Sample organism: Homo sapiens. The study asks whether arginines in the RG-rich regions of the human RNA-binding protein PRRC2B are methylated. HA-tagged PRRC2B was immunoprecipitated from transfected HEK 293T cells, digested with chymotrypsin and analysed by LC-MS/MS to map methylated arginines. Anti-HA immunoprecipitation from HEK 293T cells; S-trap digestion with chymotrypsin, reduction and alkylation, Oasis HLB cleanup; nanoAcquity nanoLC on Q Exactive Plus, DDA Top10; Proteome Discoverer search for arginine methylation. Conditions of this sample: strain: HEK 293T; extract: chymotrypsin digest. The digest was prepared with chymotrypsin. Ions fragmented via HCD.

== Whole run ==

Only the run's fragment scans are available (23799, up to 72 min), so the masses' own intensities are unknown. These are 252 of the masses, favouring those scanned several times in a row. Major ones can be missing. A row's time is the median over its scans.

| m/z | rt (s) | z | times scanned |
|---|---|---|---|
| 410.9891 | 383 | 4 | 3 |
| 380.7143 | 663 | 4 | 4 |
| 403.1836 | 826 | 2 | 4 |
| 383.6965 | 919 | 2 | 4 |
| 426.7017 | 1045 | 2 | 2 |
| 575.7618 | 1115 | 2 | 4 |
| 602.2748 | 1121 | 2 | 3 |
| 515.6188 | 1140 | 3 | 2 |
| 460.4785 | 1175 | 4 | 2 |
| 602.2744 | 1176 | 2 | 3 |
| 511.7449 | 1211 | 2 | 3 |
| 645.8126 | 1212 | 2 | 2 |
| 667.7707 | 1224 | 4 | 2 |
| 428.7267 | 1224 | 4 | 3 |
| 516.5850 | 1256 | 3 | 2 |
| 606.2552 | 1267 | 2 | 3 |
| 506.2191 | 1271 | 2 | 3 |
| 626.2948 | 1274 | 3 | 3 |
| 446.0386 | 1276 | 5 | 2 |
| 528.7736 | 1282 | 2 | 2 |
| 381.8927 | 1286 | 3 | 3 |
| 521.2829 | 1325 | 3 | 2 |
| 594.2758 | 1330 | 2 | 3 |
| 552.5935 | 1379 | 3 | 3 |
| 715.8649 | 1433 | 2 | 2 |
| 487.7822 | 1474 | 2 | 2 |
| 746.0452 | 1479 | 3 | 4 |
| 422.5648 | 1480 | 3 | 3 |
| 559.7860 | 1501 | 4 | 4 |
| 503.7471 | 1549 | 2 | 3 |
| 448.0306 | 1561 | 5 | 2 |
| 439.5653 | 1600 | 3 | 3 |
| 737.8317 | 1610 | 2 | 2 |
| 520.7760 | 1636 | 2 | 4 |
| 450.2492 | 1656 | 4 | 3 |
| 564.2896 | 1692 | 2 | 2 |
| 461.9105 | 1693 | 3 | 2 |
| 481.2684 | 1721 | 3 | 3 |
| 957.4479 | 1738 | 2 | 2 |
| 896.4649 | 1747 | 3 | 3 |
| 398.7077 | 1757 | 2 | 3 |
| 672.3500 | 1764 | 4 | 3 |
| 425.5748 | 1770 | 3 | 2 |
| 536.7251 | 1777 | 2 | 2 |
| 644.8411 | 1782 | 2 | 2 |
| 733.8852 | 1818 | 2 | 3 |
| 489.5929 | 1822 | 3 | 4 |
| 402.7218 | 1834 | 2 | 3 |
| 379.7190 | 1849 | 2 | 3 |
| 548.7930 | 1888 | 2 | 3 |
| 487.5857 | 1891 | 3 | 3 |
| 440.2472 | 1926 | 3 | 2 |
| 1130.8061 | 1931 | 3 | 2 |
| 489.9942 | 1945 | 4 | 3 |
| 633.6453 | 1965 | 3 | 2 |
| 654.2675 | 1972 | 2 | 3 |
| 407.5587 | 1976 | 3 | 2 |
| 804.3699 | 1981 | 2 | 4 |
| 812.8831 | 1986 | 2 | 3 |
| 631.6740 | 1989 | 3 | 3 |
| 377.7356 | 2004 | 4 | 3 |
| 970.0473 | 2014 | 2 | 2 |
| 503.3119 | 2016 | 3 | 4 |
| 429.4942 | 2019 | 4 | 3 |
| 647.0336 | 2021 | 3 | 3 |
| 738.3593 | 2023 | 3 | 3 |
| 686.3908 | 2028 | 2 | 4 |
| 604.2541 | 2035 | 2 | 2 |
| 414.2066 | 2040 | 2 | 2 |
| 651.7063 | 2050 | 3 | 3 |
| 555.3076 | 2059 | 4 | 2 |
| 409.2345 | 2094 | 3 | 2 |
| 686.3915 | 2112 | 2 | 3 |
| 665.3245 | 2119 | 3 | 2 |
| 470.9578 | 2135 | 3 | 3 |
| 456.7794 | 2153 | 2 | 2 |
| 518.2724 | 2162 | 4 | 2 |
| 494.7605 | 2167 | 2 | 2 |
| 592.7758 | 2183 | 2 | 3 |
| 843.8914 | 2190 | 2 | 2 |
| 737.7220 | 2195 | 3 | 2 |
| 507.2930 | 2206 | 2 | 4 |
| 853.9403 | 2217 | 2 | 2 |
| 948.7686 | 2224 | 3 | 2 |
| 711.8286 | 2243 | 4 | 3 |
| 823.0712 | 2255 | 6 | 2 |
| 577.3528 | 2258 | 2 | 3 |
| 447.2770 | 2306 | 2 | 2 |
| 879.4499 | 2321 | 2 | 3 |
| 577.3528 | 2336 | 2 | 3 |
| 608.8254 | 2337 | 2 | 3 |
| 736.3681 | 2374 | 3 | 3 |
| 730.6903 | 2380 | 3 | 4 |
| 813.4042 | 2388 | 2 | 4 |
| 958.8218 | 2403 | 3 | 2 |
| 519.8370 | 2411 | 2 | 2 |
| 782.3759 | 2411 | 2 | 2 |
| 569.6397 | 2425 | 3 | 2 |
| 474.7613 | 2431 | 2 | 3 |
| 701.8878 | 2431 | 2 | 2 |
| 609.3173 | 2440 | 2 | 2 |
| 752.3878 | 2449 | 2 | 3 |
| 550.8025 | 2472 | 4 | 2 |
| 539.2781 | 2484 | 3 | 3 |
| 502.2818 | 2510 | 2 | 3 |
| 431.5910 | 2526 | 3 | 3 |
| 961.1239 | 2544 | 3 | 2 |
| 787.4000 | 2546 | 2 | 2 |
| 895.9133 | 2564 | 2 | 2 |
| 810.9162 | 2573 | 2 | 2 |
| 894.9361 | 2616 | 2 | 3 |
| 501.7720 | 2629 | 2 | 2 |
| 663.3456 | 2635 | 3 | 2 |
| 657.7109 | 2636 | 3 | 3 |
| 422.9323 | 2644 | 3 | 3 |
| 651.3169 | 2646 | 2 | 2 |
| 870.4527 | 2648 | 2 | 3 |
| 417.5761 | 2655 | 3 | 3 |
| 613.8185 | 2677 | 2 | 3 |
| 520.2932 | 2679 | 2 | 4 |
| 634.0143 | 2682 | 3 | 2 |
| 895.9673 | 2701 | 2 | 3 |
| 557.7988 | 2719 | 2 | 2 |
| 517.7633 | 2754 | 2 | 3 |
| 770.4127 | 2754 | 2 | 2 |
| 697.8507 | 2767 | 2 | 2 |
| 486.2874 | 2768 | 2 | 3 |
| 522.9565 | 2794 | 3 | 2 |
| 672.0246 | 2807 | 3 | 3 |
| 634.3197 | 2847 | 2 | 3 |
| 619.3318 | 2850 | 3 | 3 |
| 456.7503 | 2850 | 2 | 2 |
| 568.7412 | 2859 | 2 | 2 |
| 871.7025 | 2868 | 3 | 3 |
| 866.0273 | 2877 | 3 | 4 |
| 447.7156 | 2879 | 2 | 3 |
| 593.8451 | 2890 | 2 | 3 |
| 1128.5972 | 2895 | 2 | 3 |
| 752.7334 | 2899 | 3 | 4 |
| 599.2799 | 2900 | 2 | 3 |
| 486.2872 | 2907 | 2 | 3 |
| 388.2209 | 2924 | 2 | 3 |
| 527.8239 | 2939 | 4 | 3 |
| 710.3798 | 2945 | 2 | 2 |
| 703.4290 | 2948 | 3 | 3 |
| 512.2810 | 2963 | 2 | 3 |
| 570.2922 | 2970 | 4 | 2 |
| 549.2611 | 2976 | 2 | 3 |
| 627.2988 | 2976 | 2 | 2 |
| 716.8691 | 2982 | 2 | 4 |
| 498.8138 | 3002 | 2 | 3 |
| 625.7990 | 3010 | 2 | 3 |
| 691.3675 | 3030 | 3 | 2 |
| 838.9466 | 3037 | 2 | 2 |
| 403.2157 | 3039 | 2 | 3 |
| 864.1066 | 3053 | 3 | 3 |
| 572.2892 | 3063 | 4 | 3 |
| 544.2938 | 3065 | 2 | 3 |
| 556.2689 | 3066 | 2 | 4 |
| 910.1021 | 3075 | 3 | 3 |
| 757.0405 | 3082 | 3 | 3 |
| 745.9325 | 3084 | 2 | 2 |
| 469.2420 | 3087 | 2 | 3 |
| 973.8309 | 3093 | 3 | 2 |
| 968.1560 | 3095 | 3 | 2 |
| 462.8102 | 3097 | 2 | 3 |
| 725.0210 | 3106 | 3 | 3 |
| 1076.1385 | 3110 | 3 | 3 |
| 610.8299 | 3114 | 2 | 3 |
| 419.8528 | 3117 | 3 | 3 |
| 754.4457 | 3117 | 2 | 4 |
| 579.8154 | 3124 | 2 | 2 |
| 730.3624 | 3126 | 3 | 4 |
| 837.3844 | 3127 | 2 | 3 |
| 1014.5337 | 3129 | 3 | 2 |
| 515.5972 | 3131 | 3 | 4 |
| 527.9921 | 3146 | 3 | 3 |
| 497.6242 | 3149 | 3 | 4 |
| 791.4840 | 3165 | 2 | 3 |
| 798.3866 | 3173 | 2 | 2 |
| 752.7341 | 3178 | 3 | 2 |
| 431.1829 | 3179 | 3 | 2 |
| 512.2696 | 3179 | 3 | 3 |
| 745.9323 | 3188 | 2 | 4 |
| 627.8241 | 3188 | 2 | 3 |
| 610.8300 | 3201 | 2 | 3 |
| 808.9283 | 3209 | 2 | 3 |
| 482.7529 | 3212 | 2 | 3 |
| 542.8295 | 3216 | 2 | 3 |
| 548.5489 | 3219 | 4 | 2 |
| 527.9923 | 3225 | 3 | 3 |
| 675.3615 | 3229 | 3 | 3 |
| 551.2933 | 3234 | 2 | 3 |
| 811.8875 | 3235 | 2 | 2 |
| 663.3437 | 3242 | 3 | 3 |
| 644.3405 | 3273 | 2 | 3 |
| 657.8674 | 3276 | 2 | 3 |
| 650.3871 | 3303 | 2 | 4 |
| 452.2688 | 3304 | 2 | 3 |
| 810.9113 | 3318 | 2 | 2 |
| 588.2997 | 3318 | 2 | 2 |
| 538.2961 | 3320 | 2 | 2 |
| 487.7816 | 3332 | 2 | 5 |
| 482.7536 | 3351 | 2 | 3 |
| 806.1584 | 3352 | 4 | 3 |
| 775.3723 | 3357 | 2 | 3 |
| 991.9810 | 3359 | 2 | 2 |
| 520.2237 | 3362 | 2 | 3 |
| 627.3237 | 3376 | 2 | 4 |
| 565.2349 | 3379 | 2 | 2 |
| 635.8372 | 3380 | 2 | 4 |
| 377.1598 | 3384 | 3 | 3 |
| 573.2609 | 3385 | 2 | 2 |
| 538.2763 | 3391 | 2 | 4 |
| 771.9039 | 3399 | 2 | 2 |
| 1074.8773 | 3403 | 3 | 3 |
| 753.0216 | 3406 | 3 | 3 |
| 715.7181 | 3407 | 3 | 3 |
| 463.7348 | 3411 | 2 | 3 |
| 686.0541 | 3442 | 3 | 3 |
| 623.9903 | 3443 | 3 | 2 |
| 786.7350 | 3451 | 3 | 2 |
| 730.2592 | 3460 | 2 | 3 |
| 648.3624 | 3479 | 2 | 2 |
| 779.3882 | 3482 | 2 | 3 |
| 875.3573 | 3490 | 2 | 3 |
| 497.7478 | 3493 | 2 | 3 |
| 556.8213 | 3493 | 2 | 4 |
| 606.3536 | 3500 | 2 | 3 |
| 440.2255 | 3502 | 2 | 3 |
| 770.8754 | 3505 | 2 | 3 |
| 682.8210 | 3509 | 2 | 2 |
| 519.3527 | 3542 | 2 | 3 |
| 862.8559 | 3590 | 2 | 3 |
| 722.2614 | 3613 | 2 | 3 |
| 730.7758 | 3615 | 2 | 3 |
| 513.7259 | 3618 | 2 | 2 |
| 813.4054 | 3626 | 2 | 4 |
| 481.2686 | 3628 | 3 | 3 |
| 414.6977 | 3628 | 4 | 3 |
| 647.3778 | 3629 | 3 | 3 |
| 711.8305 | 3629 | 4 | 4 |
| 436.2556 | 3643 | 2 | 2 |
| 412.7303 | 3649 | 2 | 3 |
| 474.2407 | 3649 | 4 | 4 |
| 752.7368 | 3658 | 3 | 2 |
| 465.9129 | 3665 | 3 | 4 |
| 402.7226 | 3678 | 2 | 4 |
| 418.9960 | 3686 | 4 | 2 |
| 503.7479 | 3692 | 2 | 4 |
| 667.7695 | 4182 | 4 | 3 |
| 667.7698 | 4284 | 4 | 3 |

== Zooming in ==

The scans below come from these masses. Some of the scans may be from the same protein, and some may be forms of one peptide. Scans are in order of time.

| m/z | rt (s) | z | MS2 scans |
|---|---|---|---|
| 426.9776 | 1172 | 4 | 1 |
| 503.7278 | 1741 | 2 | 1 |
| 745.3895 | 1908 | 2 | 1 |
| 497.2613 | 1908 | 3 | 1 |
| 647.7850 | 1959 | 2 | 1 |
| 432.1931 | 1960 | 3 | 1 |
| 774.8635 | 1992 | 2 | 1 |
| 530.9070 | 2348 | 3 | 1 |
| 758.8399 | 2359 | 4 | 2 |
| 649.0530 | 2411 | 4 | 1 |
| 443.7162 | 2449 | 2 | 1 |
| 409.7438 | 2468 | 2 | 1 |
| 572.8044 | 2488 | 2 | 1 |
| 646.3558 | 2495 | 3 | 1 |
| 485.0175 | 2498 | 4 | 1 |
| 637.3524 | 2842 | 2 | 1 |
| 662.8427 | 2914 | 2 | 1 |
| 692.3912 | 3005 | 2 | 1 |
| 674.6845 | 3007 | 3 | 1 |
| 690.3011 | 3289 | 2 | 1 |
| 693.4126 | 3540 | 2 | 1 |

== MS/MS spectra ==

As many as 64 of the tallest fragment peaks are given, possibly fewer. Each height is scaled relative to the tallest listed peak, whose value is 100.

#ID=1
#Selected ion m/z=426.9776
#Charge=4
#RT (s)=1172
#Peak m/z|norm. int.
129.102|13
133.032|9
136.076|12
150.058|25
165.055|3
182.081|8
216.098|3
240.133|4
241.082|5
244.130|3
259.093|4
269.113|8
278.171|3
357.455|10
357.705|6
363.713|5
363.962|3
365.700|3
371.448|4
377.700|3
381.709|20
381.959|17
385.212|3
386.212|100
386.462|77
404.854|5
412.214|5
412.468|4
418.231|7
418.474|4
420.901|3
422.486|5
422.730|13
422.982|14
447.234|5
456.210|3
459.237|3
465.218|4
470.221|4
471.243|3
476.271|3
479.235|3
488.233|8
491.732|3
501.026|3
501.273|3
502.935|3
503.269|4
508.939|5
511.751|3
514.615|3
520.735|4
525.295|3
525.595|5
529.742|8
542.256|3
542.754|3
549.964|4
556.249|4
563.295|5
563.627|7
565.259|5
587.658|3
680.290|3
Sequence: LRERQEAGGRVRDY - very likely, 90%
Source protein: GTP-binding protein 1 (GTPBP1, O00178)
Ions assigned: 182.081 y1; 447.234 y8^2; 511.751 y9^2; 479.235 y12^3; 278.171 b4^2; 385.212 b10^3; 418.231 b11^3; 136.076 imm(Y)

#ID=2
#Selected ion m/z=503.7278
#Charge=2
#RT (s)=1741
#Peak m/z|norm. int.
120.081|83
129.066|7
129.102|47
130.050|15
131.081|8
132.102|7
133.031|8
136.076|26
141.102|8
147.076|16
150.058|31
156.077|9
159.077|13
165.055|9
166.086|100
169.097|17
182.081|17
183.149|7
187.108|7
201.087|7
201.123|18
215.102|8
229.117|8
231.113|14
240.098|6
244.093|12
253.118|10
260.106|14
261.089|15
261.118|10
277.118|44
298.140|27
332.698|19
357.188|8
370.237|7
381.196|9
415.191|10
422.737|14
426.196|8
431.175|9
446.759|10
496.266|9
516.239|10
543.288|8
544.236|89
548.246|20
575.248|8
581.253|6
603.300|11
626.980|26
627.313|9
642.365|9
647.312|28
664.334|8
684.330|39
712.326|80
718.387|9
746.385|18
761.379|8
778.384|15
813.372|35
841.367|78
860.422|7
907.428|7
Sequence: REEEPAEF - very likely, 95%
Source protein: GTP-binding protein 1 (GTPBP1, O00178)
Ions assigned: 166.086 y1; 415.191 b3; 544.236 b4; 712.326 b6; 841.367 b7; 277.118 y2-H2O; 516.239 a4; 684.330 a6; 813.372 a7; 298.140 int. EPA; 120.081 imm(F)

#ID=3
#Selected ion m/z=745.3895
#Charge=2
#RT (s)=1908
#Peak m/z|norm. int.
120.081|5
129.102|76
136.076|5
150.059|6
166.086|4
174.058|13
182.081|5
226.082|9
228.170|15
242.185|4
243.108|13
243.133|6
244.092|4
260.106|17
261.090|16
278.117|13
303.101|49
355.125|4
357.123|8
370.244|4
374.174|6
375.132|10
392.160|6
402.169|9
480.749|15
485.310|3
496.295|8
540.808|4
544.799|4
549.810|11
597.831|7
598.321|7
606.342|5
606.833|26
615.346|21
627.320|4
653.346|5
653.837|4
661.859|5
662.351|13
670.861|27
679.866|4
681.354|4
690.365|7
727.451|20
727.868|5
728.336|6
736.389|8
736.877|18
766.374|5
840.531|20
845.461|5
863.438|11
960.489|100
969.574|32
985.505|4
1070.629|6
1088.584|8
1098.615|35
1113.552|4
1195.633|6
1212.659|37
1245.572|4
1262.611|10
Sequence: VKTRLELEENQM - near certain, 99%
Source protein: ATP-binding cassette sub-family F member 2 (ABCF2, Q9UG63)
Ions assigned: 150.059 y1; 278.117 y2; 392.160 y3; 1262.611 y10; 228.170 b2; 727.451 b6; 840.531 b7; 969.574 b8; 1098.615 b9; 549.810 b9^2; 1212.659 b10; 606.833 b10^2; 670.861 b11^2; 260.106 y2-H2O; 261.090 y2-NH3; 375.132 y3-NH3; 1245.572 y10-NH3; 540.808 b9-H2O^2; 1195.633 b10-NH3; 597.831 b10-H2O^2; 598.321 b10-NH3^2; 661.859 b11-H2O^2; 662.351 b11-NH3^2; 736.389 precursor-H2O^2; 736.877 precursor-NH3^2; 226.082 int. EN-H2O; 243.108 int. NQ; 243.133 int. LE; 244.092 int. EN

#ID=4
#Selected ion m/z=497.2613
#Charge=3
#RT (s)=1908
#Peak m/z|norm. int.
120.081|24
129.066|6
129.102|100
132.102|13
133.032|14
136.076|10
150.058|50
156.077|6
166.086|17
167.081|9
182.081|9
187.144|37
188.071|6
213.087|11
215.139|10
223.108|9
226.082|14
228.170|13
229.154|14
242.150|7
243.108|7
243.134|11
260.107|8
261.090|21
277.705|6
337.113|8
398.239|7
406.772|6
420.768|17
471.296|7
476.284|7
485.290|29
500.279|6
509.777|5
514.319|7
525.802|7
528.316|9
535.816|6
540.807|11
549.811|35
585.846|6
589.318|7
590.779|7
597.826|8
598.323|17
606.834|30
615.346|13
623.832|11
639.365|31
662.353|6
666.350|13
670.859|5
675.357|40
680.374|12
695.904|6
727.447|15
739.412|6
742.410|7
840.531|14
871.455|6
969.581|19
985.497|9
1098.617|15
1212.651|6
Same neutral mass as scan 3, at another charge and at about the same time. Shared peaks include scan 3's b7, b8, b9, b9^2, b10, b10^2, b11^2 and y1.
Sequence: VKTRLELEENQM - near certain, 99%
Source protein: ATP-binding cassette sub-family F member 2 (ABCF2, Q9UG63)
Ions assigned: 150.058 y1; 228.170 b2; 727.447 b6; 840.531 b7; 420.768 b7^2; 969.581 b8; 485.290 b8^2; 1098.617 b9; 549.811 b9^2; 1212.651 b10; 606.834 b10^2; 670.859 b11^2; 260.107 y2-H2O; 261.090 y2-NH3; 476.284 b8-H2O^2; 540.807 b9-H2O^2; 597.826 b10-H2O^2; 598.323 b10-NH3^2; 662.353 b11-NH3^2; 500.279 int. TRLE

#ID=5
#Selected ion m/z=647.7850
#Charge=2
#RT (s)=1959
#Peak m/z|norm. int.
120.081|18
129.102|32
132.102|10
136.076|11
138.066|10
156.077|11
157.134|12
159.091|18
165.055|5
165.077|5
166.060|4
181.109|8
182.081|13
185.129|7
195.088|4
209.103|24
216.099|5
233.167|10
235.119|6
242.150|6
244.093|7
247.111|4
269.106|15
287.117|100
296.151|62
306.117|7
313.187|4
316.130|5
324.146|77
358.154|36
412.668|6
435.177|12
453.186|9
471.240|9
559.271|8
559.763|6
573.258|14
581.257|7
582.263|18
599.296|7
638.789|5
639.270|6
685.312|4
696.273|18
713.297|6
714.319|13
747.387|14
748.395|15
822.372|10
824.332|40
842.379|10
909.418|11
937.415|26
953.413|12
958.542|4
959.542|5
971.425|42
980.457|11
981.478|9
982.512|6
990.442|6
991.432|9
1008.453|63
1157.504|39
Sequence: HWEQDQIAHM - near certain, 99%
Source protein: ATP-binding cassette sub-family F member 2 (ABCF2, Q9UG63)
Ions assigned: 287.117 y2; 358.154 y3; 471.240 y4; 599.296 y5; 714.319 y6; 842.379 y7; 971.425 y8; 1157.504 y9; 324.146 b2; 453.186 b3; 696.273 b5; 824.332 b6; 412.668 b6^2; 937.415 b7; 1008.453 b8; 573.258 b9^2; 269.106 y2-H2O; 953.413 y8-H2O; 435.177 b3-H2O; 990.442 b8-H2O; 991.432 b8-NH3; 296.151 a2; 909.418 a7; 980.457 a8; 639.270 precursor-NH3^2; 157.134 int. IA-CO; 181.109 int. AH-CO; 185.129 int. IA; 209.103 int. AH; 216.099 int. QD-CO; 242.150 int. QI; 244.093 int. QD; 313.187 int. QIA; 316.130 int. WE; 159.091 imm(W)

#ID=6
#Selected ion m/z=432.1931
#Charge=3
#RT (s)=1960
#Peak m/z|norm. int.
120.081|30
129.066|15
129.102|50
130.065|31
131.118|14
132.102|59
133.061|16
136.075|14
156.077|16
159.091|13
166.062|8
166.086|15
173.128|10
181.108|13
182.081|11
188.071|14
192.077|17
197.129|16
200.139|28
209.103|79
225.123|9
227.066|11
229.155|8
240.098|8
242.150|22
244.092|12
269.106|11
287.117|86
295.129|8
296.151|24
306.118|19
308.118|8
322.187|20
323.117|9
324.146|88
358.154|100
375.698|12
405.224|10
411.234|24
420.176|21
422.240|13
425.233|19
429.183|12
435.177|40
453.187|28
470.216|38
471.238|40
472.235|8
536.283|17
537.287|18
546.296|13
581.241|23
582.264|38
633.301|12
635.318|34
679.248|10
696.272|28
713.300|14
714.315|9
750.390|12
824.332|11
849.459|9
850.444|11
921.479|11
The same neutral mass as scan 5, in a different charge state and at about the same time. Recurring here: that scan's b2, b3, b5, b6, y2, y3 and y4.
Sequence: HWEQDQIAHM - near certain, 99%
Source protein: ATP-binding cassette sub-family F member 2 (ABCF2, Q9UG63)
Ions assigned: 287.117 y2; 358.154 y3; 471.238 y4; 324.146 b2; 453.187 b3; 581.241 b4; 696.272 b5; 824.332 b6; 269.106 y2-H2O; 582.264 y5-NH3; 435.177 b3-H2O; 679.248 b5-NH3; 296.151 a2; 322.187 int. IAH; 159.091 imm(W)

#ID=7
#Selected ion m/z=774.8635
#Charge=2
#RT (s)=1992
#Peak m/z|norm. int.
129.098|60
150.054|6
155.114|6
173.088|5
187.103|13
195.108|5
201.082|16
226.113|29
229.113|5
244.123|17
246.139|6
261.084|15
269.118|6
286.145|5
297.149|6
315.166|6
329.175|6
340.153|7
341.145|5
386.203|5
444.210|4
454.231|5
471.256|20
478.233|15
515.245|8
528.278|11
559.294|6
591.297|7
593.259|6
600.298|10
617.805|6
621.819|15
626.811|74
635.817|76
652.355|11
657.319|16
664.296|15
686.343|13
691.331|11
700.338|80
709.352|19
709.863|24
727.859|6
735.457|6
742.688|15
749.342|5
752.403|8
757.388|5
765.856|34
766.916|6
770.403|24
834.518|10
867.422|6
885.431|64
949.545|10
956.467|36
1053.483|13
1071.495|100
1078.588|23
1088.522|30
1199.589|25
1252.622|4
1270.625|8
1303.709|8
Sequence: ERLEELDADKAEM - near certain, 99%
Source protein: ATP-binding cassette sub-family F member 2 (ABCF2, Q9UG63)
Ions assigned: 478.233 y4; 593.259 y5; 664.296 y6; 528.278 b4; 657.319 b5; 770.403 b6; 885.431 b7; 956.467 b8; 1071.495 b9; 1199.589 b10; 600.298 b10^2; 1270.625 b11; 635.817 b11^2; 700.338 b12^2; 867.422 b7-H2O; 1053.483 b9-H2O; 591.297 b10-H2O^2; 1252.622 b11-H2O; 626.811 b11-H2O^2; 691.331 b12-H2O^2; 765.856 precursor-H2O^2; 315.166 int. ADK; 386.203 int. ADKA; 444.210 int. DKAE

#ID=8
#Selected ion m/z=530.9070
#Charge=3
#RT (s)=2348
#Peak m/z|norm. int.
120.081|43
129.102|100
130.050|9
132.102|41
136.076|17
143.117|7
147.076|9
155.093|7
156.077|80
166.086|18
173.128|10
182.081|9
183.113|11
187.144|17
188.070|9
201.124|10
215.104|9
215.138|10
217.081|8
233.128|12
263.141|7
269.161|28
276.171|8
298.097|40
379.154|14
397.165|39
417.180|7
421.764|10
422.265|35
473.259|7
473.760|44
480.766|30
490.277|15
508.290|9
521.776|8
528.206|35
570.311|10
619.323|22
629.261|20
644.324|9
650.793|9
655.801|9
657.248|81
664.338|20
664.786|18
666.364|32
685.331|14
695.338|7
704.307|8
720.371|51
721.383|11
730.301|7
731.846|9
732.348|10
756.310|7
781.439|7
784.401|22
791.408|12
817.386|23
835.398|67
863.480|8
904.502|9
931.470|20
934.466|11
Sequence: HC(cam)VMEVDTERAML - near certain, 99%
Source protein: ATP-binding cassette sub-family F member 2 (ABCF2, Q9UG63)
Ions assigned: 132.102 y1; 263.141 y2; 490.277 y4; 619.323 y5; 720.371 y6; 835.398 y7; 934.466 y8; 298.097 b2; 397.165 b3; 528.206 b4; 657.248 b5; 756.310 b6; 664.786 b11^2; 473.259 y4-NH3; 817.386 y7-H2O; 379.154 b3-H2O

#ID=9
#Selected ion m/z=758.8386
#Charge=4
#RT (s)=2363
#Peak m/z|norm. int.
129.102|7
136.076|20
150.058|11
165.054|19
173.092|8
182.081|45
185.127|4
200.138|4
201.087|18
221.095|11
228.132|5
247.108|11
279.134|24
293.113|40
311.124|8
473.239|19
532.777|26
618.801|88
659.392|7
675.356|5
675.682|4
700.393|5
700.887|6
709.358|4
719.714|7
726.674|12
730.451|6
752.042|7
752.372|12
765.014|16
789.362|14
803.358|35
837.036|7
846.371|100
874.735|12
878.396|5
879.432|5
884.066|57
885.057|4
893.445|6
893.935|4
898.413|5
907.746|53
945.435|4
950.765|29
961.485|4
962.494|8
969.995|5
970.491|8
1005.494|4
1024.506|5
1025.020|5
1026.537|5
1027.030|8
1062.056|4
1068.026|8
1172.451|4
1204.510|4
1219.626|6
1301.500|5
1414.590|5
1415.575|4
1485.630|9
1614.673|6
Sequence: no reliable match

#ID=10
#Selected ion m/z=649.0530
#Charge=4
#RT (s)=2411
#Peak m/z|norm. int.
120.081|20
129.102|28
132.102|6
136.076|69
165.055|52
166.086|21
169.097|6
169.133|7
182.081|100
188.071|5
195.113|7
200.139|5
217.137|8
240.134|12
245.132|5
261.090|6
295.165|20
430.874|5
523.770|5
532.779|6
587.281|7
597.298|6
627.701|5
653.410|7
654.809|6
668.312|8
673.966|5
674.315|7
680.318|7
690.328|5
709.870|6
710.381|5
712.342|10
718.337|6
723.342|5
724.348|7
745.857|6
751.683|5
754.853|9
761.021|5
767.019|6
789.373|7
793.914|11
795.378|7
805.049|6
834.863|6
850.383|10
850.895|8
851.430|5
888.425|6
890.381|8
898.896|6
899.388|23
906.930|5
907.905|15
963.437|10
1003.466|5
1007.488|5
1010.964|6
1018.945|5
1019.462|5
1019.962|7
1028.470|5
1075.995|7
Sequence: EKEAERLAHEDAEC(cam)EKLMELY - near certain, 98%
Source protein: ATP-binding cassette sub-family F member 2 (ABCF2, Q9UG63)
Ions assigned: 182.081 y1; 295.165 y2; 532.779 b9^2; 597.298 b10^2; 654.809 b11^2; 690.328 b12^2; 754.853 b13^2; 834.863 b14^2; 899.388 b15^2; 963.437 b16^2; 1019.962 b17^2; 680.318 b17^3; 767.019 b19^3; 240.134 b2-H2O; 523.770 b9-H2O^2; 745.857 b13-H2O^2; 890.381 b15-H2O^2; 1010.964 b17-H2O^2; 217.137 int. LM-CO; 245.132 int. LM; 261.090 int. ME; 136.076 imm(Y)

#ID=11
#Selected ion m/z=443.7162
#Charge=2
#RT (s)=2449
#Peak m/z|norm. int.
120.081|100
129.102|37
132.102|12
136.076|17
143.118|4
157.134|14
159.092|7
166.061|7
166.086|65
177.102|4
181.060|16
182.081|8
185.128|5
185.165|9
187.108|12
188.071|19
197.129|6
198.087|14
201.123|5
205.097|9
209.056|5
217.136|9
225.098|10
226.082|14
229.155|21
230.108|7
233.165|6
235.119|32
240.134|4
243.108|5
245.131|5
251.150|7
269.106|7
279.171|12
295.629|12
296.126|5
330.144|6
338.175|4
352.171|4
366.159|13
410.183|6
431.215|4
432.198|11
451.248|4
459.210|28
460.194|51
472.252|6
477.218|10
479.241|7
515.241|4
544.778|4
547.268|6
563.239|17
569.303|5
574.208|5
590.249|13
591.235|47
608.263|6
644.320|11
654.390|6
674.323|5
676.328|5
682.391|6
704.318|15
Sequence: QNPHMLF - near certain, 99%
Source protein: ATP-binding cassette sub-family F member 2 (ABCF2, Q9UG63)
Ions assigned: 166.086 y1; 279.171 y2; 547.268 y4; 644.320 y5; 243.108 b2; 477.218 b4; 608.263 b5; 225.098 b2-H2O; 226.082 b2-NH3; 459.210 b4-H2O; 460.194 b4-NH3; 230.108 b4-H2O^2; 590.249 b5-H2O; 591.235 b5-NH3; 295.629 b5-H2O^2; 296.126 b5-NH3^2; 704.318 b6-NH3; 352.171 b6-H2O^2; 217.136 int. ML-CO; 235.119 int. PH; 245.131 int. ML; 269.106 int. HM; 366.159 int. PHM; 479.241 int. PHML; 120.081 imm(F)

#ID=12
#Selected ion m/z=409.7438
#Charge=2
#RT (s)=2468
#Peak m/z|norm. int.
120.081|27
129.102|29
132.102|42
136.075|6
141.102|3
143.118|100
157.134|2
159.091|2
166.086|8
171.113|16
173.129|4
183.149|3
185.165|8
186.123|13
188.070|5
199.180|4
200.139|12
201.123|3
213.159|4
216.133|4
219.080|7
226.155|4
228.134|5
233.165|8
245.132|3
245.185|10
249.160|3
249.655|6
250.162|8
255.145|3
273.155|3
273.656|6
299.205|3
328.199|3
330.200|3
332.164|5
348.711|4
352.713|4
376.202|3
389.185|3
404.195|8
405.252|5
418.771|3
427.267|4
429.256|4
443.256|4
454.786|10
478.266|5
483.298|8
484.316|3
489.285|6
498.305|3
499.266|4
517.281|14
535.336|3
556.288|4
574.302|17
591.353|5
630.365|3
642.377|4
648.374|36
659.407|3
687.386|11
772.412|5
Sequence: GIGKSMLL - near certain, 99%
Source protein: ATP-binding cassette sub-family F member 2 (ABCF2, Q9UG63)
Ions assigned: 132.102 y1; 245.185 y2; 591.353 y5; 648.374 y6; 171.113 b2; 228.134 b3; 443.256 b5; 574.302 b6; 687.386 b7; 630.365 y6-H2O; 556.288 b6-H2O; 143.118 a2; 200.139 a3; 186.123 int. GK; 216.133 int. KS; 219.080 int. SM; 245.132 int. ML; 255.145 int. GKS-H2O; 273.155 int. GKS; 299.205 int. IGK; 332.164 int. SML; 404.195 int. GKSM

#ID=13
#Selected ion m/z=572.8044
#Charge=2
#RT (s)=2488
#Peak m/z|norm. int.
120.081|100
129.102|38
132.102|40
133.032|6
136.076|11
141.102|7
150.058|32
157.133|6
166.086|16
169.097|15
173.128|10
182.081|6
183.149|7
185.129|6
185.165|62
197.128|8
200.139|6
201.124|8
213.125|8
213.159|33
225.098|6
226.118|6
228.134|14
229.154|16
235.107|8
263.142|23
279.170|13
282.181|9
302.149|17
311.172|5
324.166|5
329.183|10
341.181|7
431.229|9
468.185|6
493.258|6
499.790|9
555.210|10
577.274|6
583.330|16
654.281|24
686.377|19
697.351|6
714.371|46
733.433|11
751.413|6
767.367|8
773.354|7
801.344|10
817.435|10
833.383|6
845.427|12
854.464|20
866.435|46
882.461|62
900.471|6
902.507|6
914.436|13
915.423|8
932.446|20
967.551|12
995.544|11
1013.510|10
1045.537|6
Sequence: VLVSHSQDFL - near certain, 99%
Source protein: ATP-binding cassette sub-family F member 2 (ABCF2, Q9UG63)
Ions assigned: 132.102 y1; 279.170 y2; 833.383 y7; 932.446 y8; 1045.537 y9; 213.159 b2; 751.413 b7; 866.435 b8; 1013.510 b9; 914.436 y8-H2O; 915.423 y8-NH3; 185.165 a2; 324.166 int. VSH; 468.185 int. HSQD; 120.081 imm(F)

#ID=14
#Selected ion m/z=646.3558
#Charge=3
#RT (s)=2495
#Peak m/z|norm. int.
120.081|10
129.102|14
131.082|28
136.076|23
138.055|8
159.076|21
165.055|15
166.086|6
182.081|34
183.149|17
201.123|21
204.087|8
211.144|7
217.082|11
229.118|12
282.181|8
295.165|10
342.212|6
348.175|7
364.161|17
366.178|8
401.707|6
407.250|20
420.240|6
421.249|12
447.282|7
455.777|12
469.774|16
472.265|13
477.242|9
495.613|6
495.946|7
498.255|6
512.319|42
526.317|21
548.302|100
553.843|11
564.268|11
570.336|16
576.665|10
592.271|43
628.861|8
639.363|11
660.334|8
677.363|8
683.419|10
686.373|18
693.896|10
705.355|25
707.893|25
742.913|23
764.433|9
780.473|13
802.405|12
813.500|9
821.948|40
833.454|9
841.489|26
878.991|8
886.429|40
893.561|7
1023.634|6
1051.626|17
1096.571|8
Sequence: SAIGKREVPIPEHIDIY - near certain, 99%
Source protein: ATP-binding cassette sub-family F member 2 (ABCF2, Q9UG63)
Ions assigned: 182.081 y1; 295.165 y2; 660.334 y5; 886.429 y7; 1096.571 y9; 833.454 y14^2; 159.076 b2; 841.489 b8; 421.249 b8^2; 469.774 b9^2; 1051.626 b10; 526.317 b10^2; 639.363 b12^2; 707.893 b13^2; 764.433 b14^2; 821.948 b15^2; 131.082 a2; 1023.634 a10; 364.161 int. PEH; 366.178 int. HID; 477.242 int. IPEH; 592.271 int. PEHID; 705.355 int. PEHIDI; 136.076 imm(Y)

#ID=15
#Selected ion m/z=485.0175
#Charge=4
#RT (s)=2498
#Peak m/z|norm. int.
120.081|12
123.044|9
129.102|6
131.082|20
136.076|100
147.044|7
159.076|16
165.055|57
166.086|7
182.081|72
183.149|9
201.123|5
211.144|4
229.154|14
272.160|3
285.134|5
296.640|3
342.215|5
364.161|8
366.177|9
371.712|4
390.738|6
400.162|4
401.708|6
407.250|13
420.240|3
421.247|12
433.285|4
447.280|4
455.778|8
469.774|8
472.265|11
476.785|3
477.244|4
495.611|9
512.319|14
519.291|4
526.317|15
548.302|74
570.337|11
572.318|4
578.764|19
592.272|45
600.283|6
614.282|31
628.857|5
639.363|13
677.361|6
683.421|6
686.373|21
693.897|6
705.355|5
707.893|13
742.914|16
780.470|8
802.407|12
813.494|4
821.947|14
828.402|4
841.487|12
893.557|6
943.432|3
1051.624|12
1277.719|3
The same neutral mass as scan 14, in a different charge state and at about the same time. Shared peaks include scan 14's b8^2, b9^2, b10, b10^2, b12^2, b13^2, b15^2 and y1.
Sequence: SAIGKREVPIPEHIDIY - near certain, 99%
Source protein: ATP-binding cassette sub-family F member 2 (ABCF2, Q9UG63)
Ions assigned: 182.081 y1; 159.076 b2; 272.160 b3; 371.712 b7^2; 841.487 b8; 421.247 b8^2; 469.774 b9^2; 1051.624 b10; 526.317 b10^2; 1277.719 b12; 639.363 b12^2; 707.893 b13^2; 472.265 b13^3; 821.947 b15^2; 548.302 b15^3; 131.082 a2; 813.494 a8; 183.149 int. PI-CO; 211.144 int. PI; 364.161 int. PEH; 366.177 int. HID; 477.244 int. IPEH; 592.272 int. PEHID; 705.355 int. PEHIDI; 136.076 imm(Y)

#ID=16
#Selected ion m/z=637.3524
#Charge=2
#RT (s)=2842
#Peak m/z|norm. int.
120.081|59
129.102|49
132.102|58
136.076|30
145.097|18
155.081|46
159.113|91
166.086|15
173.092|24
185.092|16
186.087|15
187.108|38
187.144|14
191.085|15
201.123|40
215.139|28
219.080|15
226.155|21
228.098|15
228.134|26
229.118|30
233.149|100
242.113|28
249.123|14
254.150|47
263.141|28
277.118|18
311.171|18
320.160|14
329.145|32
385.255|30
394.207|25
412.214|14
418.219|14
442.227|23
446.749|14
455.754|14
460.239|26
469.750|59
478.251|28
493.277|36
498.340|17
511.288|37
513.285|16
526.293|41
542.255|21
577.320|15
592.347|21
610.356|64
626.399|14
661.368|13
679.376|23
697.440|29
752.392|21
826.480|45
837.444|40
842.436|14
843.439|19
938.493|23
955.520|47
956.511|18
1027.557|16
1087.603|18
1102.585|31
Sequence: SVPGVGTVVSGTTL - very likely, 90%
Source protein: GTP-binding protein 1 (GTPBP1, O00178)
Ions assigned: 132.102 y1; 233.149 y2; 478.251 y5; 577.320 y6; 1087.603 y12; 187.108 b2; 215.139 y2-H2O; 460.239 y5-H2O; 679.376 b8-H2O; 159.113 a2; 254.150 int. VPG; 311.171 int. PGVG; 511.288 int. PGVGTV

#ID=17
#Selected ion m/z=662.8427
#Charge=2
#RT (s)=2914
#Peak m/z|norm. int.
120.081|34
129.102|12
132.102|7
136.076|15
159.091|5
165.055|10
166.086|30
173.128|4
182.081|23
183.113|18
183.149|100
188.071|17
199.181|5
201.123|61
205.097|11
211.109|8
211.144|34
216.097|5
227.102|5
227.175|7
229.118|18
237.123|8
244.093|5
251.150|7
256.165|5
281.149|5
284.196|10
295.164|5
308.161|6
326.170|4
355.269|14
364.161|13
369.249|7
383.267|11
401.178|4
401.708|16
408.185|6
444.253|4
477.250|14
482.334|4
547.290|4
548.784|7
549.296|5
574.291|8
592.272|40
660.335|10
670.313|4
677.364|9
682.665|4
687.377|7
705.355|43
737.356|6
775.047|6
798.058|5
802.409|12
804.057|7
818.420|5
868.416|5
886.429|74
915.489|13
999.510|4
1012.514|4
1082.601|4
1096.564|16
Relative to scan 15, the neutral mass is about 612.37 Da lighter. Shared peaks include that scan's y1. Shifted by that mass, divided by the ion's charge: that scan's b8 to 229.118 (b2 here), b13^2 to 401.708 (b7^2 here).
Sequence: EVPIPEHIDIY - near certain, 99%
Source protein: ATP-binding cassette sub-family F member 2 (ABCF2, Q9UG63)
Ions assigned: 182.081 y1; 295.164 y2; 660.335 y5; 886.429 y7; 999.510 y8; 1096.564 y9; 548.784 y9^2; 229.118 b2; 326.170 b3; 802.409 b7; 401.708 b7^2; 915.489 b8; 868.416 y7-H2O; 211.109 b2-H2O; 308.161 b3-H2O; 1012.514 b9-H2O; 201.123 a2; 364.161 int. PEH; 592.272 int. PEHID; 687.377 int. PIPEHI; 705.355 int. PEHIDI; 136.076 imm(Y)

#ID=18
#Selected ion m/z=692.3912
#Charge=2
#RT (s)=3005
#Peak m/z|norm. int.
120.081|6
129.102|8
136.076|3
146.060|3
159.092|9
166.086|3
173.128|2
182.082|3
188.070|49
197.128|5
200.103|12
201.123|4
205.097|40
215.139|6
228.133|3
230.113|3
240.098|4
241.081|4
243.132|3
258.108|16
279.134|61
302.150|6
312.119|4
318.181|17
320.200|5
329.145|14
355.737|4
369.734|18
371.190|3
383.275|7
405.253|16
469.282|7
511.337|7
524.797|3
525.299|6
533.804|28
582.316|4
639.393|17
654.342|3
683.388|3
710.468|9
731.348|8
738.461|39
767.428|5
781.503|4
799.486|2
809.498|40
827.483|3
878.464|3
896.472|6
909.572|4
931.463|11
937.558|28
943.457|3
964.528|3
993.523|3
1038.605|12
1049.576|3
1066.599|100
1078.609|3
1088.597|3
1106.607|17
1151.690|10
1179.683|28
Sequence: RLIQQVAQEIW - near certain, 99%
Source protein: ATP-binding cassette sub-family F member 2 (ABCF2, Q9UG63)
Ions assigned: 205.097 y1; 318.181 y2; 383.275 b3; 511.337 b4; 639.393 b5; 320.200 b5^2; 738.461 b6; 369.734 b6^2; 809.498 b7; 405.253 b7^2; 937.558 b8; 469.282 b8^2; 1066.599 b9; 533.804 b9^2; 1179.683 b10; 1049.576 b9-NH3; 524.797 b9-H2O^2; 710.468 a6; 781.503 a7; 1038.605 a9; 1151.690 a10; 683.388 precursor-H2O^2; 200.103 int. AQ; 215.139 int. EI-CO; 228.133 int. QV; 230.113 int. QE-CO; 240.098 int. QE-H2O; 243.132 int. EI; 258.108 int. QE; 329.145 int. AQE; 371.190 int. QEI; 159.092 imm(W)

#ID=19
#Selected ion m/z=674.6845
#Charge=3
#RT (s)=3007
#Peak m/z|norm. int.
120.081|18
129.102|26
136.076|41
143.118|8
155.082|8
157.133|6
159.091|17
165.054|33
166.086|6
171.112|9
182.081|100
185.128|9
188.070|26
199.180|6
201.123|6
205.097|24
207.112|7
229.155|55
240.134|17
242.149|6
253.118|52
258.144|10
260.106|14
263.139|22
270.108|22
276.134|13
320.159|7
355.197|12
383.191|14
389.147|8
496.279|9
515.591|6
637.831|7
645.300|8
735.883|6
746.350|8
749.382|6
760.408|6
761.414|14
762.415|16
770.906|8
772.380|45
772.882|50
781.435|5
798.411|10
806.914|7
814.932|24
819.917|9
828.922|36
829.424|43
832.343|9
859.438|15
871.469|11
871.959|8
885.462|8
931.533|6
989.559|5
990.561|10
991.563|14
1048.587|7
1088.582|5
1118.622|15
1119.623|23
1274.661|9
Sequence: VC(cam)EKQTITKWPGDILAY - near certain, 99%
Source protein: ATP-binding cassette sub-family F member 2 (ABCF2, Q9UG63)
Ions assigned: 182.081 y1; 253.118 y2; 260.106 b2; 389.147 b3; 645.300 b5; 746.350 b6; 859.438 b7; 1088.582 b9; 1274.661 b10; 637.831 b10^2; 772.380 b13^2; 828.922 b14^2; 885.462 b15^2; 819.917 b14-H2O^2; 270.108 int. PGD; 383.191 int. PGDI; 496.279 int. PGDIL; 136.076 imm(Y); 159.091 imm(W); 772.882 b13^2 M+1; 829.424 b14^2 M+1

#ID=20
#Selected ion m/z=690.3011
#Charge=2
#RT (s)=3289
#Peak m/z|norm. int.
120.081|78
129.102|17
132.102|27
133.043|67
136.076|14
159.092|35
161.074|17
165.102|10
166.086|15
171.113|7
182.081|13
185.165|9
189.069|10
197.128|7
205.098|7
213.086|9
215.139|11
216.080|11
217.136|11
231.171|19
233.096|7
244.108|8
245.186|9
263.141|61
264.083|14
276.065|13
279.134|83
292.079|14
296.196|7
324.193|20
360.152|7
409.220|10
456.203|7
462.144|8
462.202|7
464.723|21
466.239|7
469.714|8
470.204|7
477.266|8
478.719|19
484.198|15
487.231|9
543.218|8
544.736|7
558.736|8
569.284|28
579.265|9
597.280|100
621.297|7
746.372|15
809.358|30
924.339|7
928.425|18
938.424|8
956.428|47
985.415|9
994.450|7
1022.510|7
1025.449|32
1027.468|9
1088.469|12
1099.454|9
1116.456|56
Sequence: GMTGHLPDFC(cam)ML via the M+1 peak - near certain, 99%
Source protein: GTP-binding protein 1 (GTPBP1, O00178)
Ions assigned: 132.102 y1; 263.141 y2; 189.069 b2; 484.198 b5; 597.280 b6; 809.358 b8; 956.428 b9; 478.719 b9^2; 1116.456 b10; 558.736 b10^2; 579.265 b6-H2O; 938.424 b9-H2O; 469.714 b9-H2O^2; 161.074 a2; 456.203 a5; 569.284 a6; 1088.469 a10; 205.098 int. MT-CO; 213.086 int. PD; 233.096 int. MT; 264.083 int. C(cam)M-CO; 292.079 int. C(cam)M; 360.152 int. PDF; 409.220 int. TGHL; 120.081 imm(F); 133.043 imm(C(cam))

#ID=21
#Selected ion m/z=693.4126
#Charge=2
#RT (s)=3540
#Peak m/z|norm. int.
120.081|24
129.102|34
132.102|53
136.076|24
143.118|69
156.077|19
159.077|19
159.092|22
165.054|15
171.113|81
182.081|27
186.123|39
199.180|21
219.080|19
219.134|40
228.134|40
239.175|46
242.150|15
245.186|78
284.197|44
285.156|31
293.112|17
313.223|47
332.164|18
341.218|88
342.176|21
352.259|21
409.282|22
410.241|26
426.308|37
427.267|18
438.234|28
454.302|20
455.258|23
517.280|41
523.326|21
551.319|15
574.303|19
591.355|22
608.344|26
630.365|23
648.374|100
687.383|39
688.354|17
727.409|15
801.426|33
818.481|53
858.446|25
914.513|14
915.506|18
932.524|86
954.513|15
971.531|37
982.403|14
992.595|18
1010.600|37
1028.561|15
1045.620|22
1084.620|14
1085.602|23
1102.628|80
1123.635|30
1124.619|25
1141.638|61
Relative to scan 12, this peptide measures about 567.34 Da heavier. Recurring here: scan 12's b2, y1, y2, y5 and y6. Moved by the same mass: that scan's b5 to 1010.600 (b11 here), b6 to 1141.638 (b12 here).
Sequence: GLIGLNGIGKSMLL - near certain, 99%
Source protein: ATP-binding cassette sub-family F member 2 (ABCF2, Q9UG63)
Ions assigned: 132.102 y1; 245.186 y2; 591.355 y5; 648.374 y6; 818.481 y8; 932.524 y9; 1102.628 y11; 171.113 b2; 284.197 b3; 341.218 b4; 454.302 b5; 1010.600 b11; 1141.638 b12; 630.365 y6-H2O; 914.513 y9-H2O; 1084.620 y11-H2O; 1085.602 y11-NH3; 551.319 b6-NH3; 608.344 b7-NH3; 992.595 b11-H2O; 1123.635 b12-H2O; 1124.619 b12-NH3; 143.118 a2; 313.223 a4; 426.308 a5; 186.123 int. GK; 219.080 int. SM; 228.134 int. LN; 285.156 int. GLN; 332.164 int. SML; 342.176 int. GLNG

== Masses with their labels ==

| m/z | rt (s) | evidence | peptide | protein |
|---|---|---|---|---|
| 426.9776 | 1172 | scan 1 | LRERQEAGGRVRDY | GTPBP1 |
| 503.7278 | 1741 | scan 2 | REEEPAEF | GTPBP1 |
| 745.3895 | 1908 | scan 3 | VKTRLELEENQM | ABCF2 |
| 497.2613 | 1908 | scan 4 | VKTRLELEENQM | ABCF2 |
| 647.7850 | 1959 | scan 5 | HWEQDQIAHM | ABCF2 |
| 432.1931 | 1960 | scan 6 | HWEQDQIAHM | ABCF2 |
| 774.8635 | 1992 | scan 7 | ERLEELDADKAEM | ABCF2 |
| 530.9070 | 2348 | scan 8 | HC(cam)VMEVDTERAML | ABCF2 |
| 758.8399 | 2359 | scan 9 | not assigned | - |
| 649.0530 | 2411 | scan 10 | EKEAERLAHEDAEC(cam)EKLMELY | ABCF2 |
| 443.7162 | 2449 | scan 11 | QNPHMLF | ABCF2 |
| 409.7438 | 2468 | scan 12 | GIGKSMLL | ABCF2 |
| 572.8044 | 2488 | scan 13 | VLVSHSQDFL | ABCF2 |
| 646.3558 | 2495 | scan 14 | SAIGKREVPIPEHIDIY | ABCF2 |
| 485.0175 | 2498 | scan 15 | SAIGKREVPIPEHIDIY | ABCF2 |
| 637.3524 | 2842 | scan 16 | SVPGVGTVVSGTTL | GTPBP1 |
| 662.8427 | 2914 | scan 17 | EVPIPEHIDIY | ABCF2 |
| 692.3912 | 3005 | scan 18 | RLIQQVAQEIW | ABCF2 |
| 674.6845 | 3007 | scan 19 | VC(cam)EKQTITKWPGDILAY | ABCF2 |
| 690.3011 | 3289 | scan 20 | GMTGHLPDFC(cam)ML via the M+1 peak | GTPBP1 |
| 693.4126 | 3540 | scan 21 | GLIGLNGIGKSMLL | ABCF2 |

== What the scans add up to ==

- Scans 1, 2, 16 and 20: 4 peptides of GTP-binding protein 1 (GTPBP1, O00178). These scans cover residues 134-147, 266-277, 390-397 and 404-417 of its 669 residues.
- Scans 3, 4, 5, 6, 7, 8, 10, 11, 12, 13, 14, 15, 17, 18, 19 and 21: 13 peptides of ATP-binding cassette sub-family F member 2 (ABCF2, Q9UG63). These scans cover residues 115-145, 160-206, 279-288, 314-325, 329-338, 533-539 and 574-601 of its 623 residues.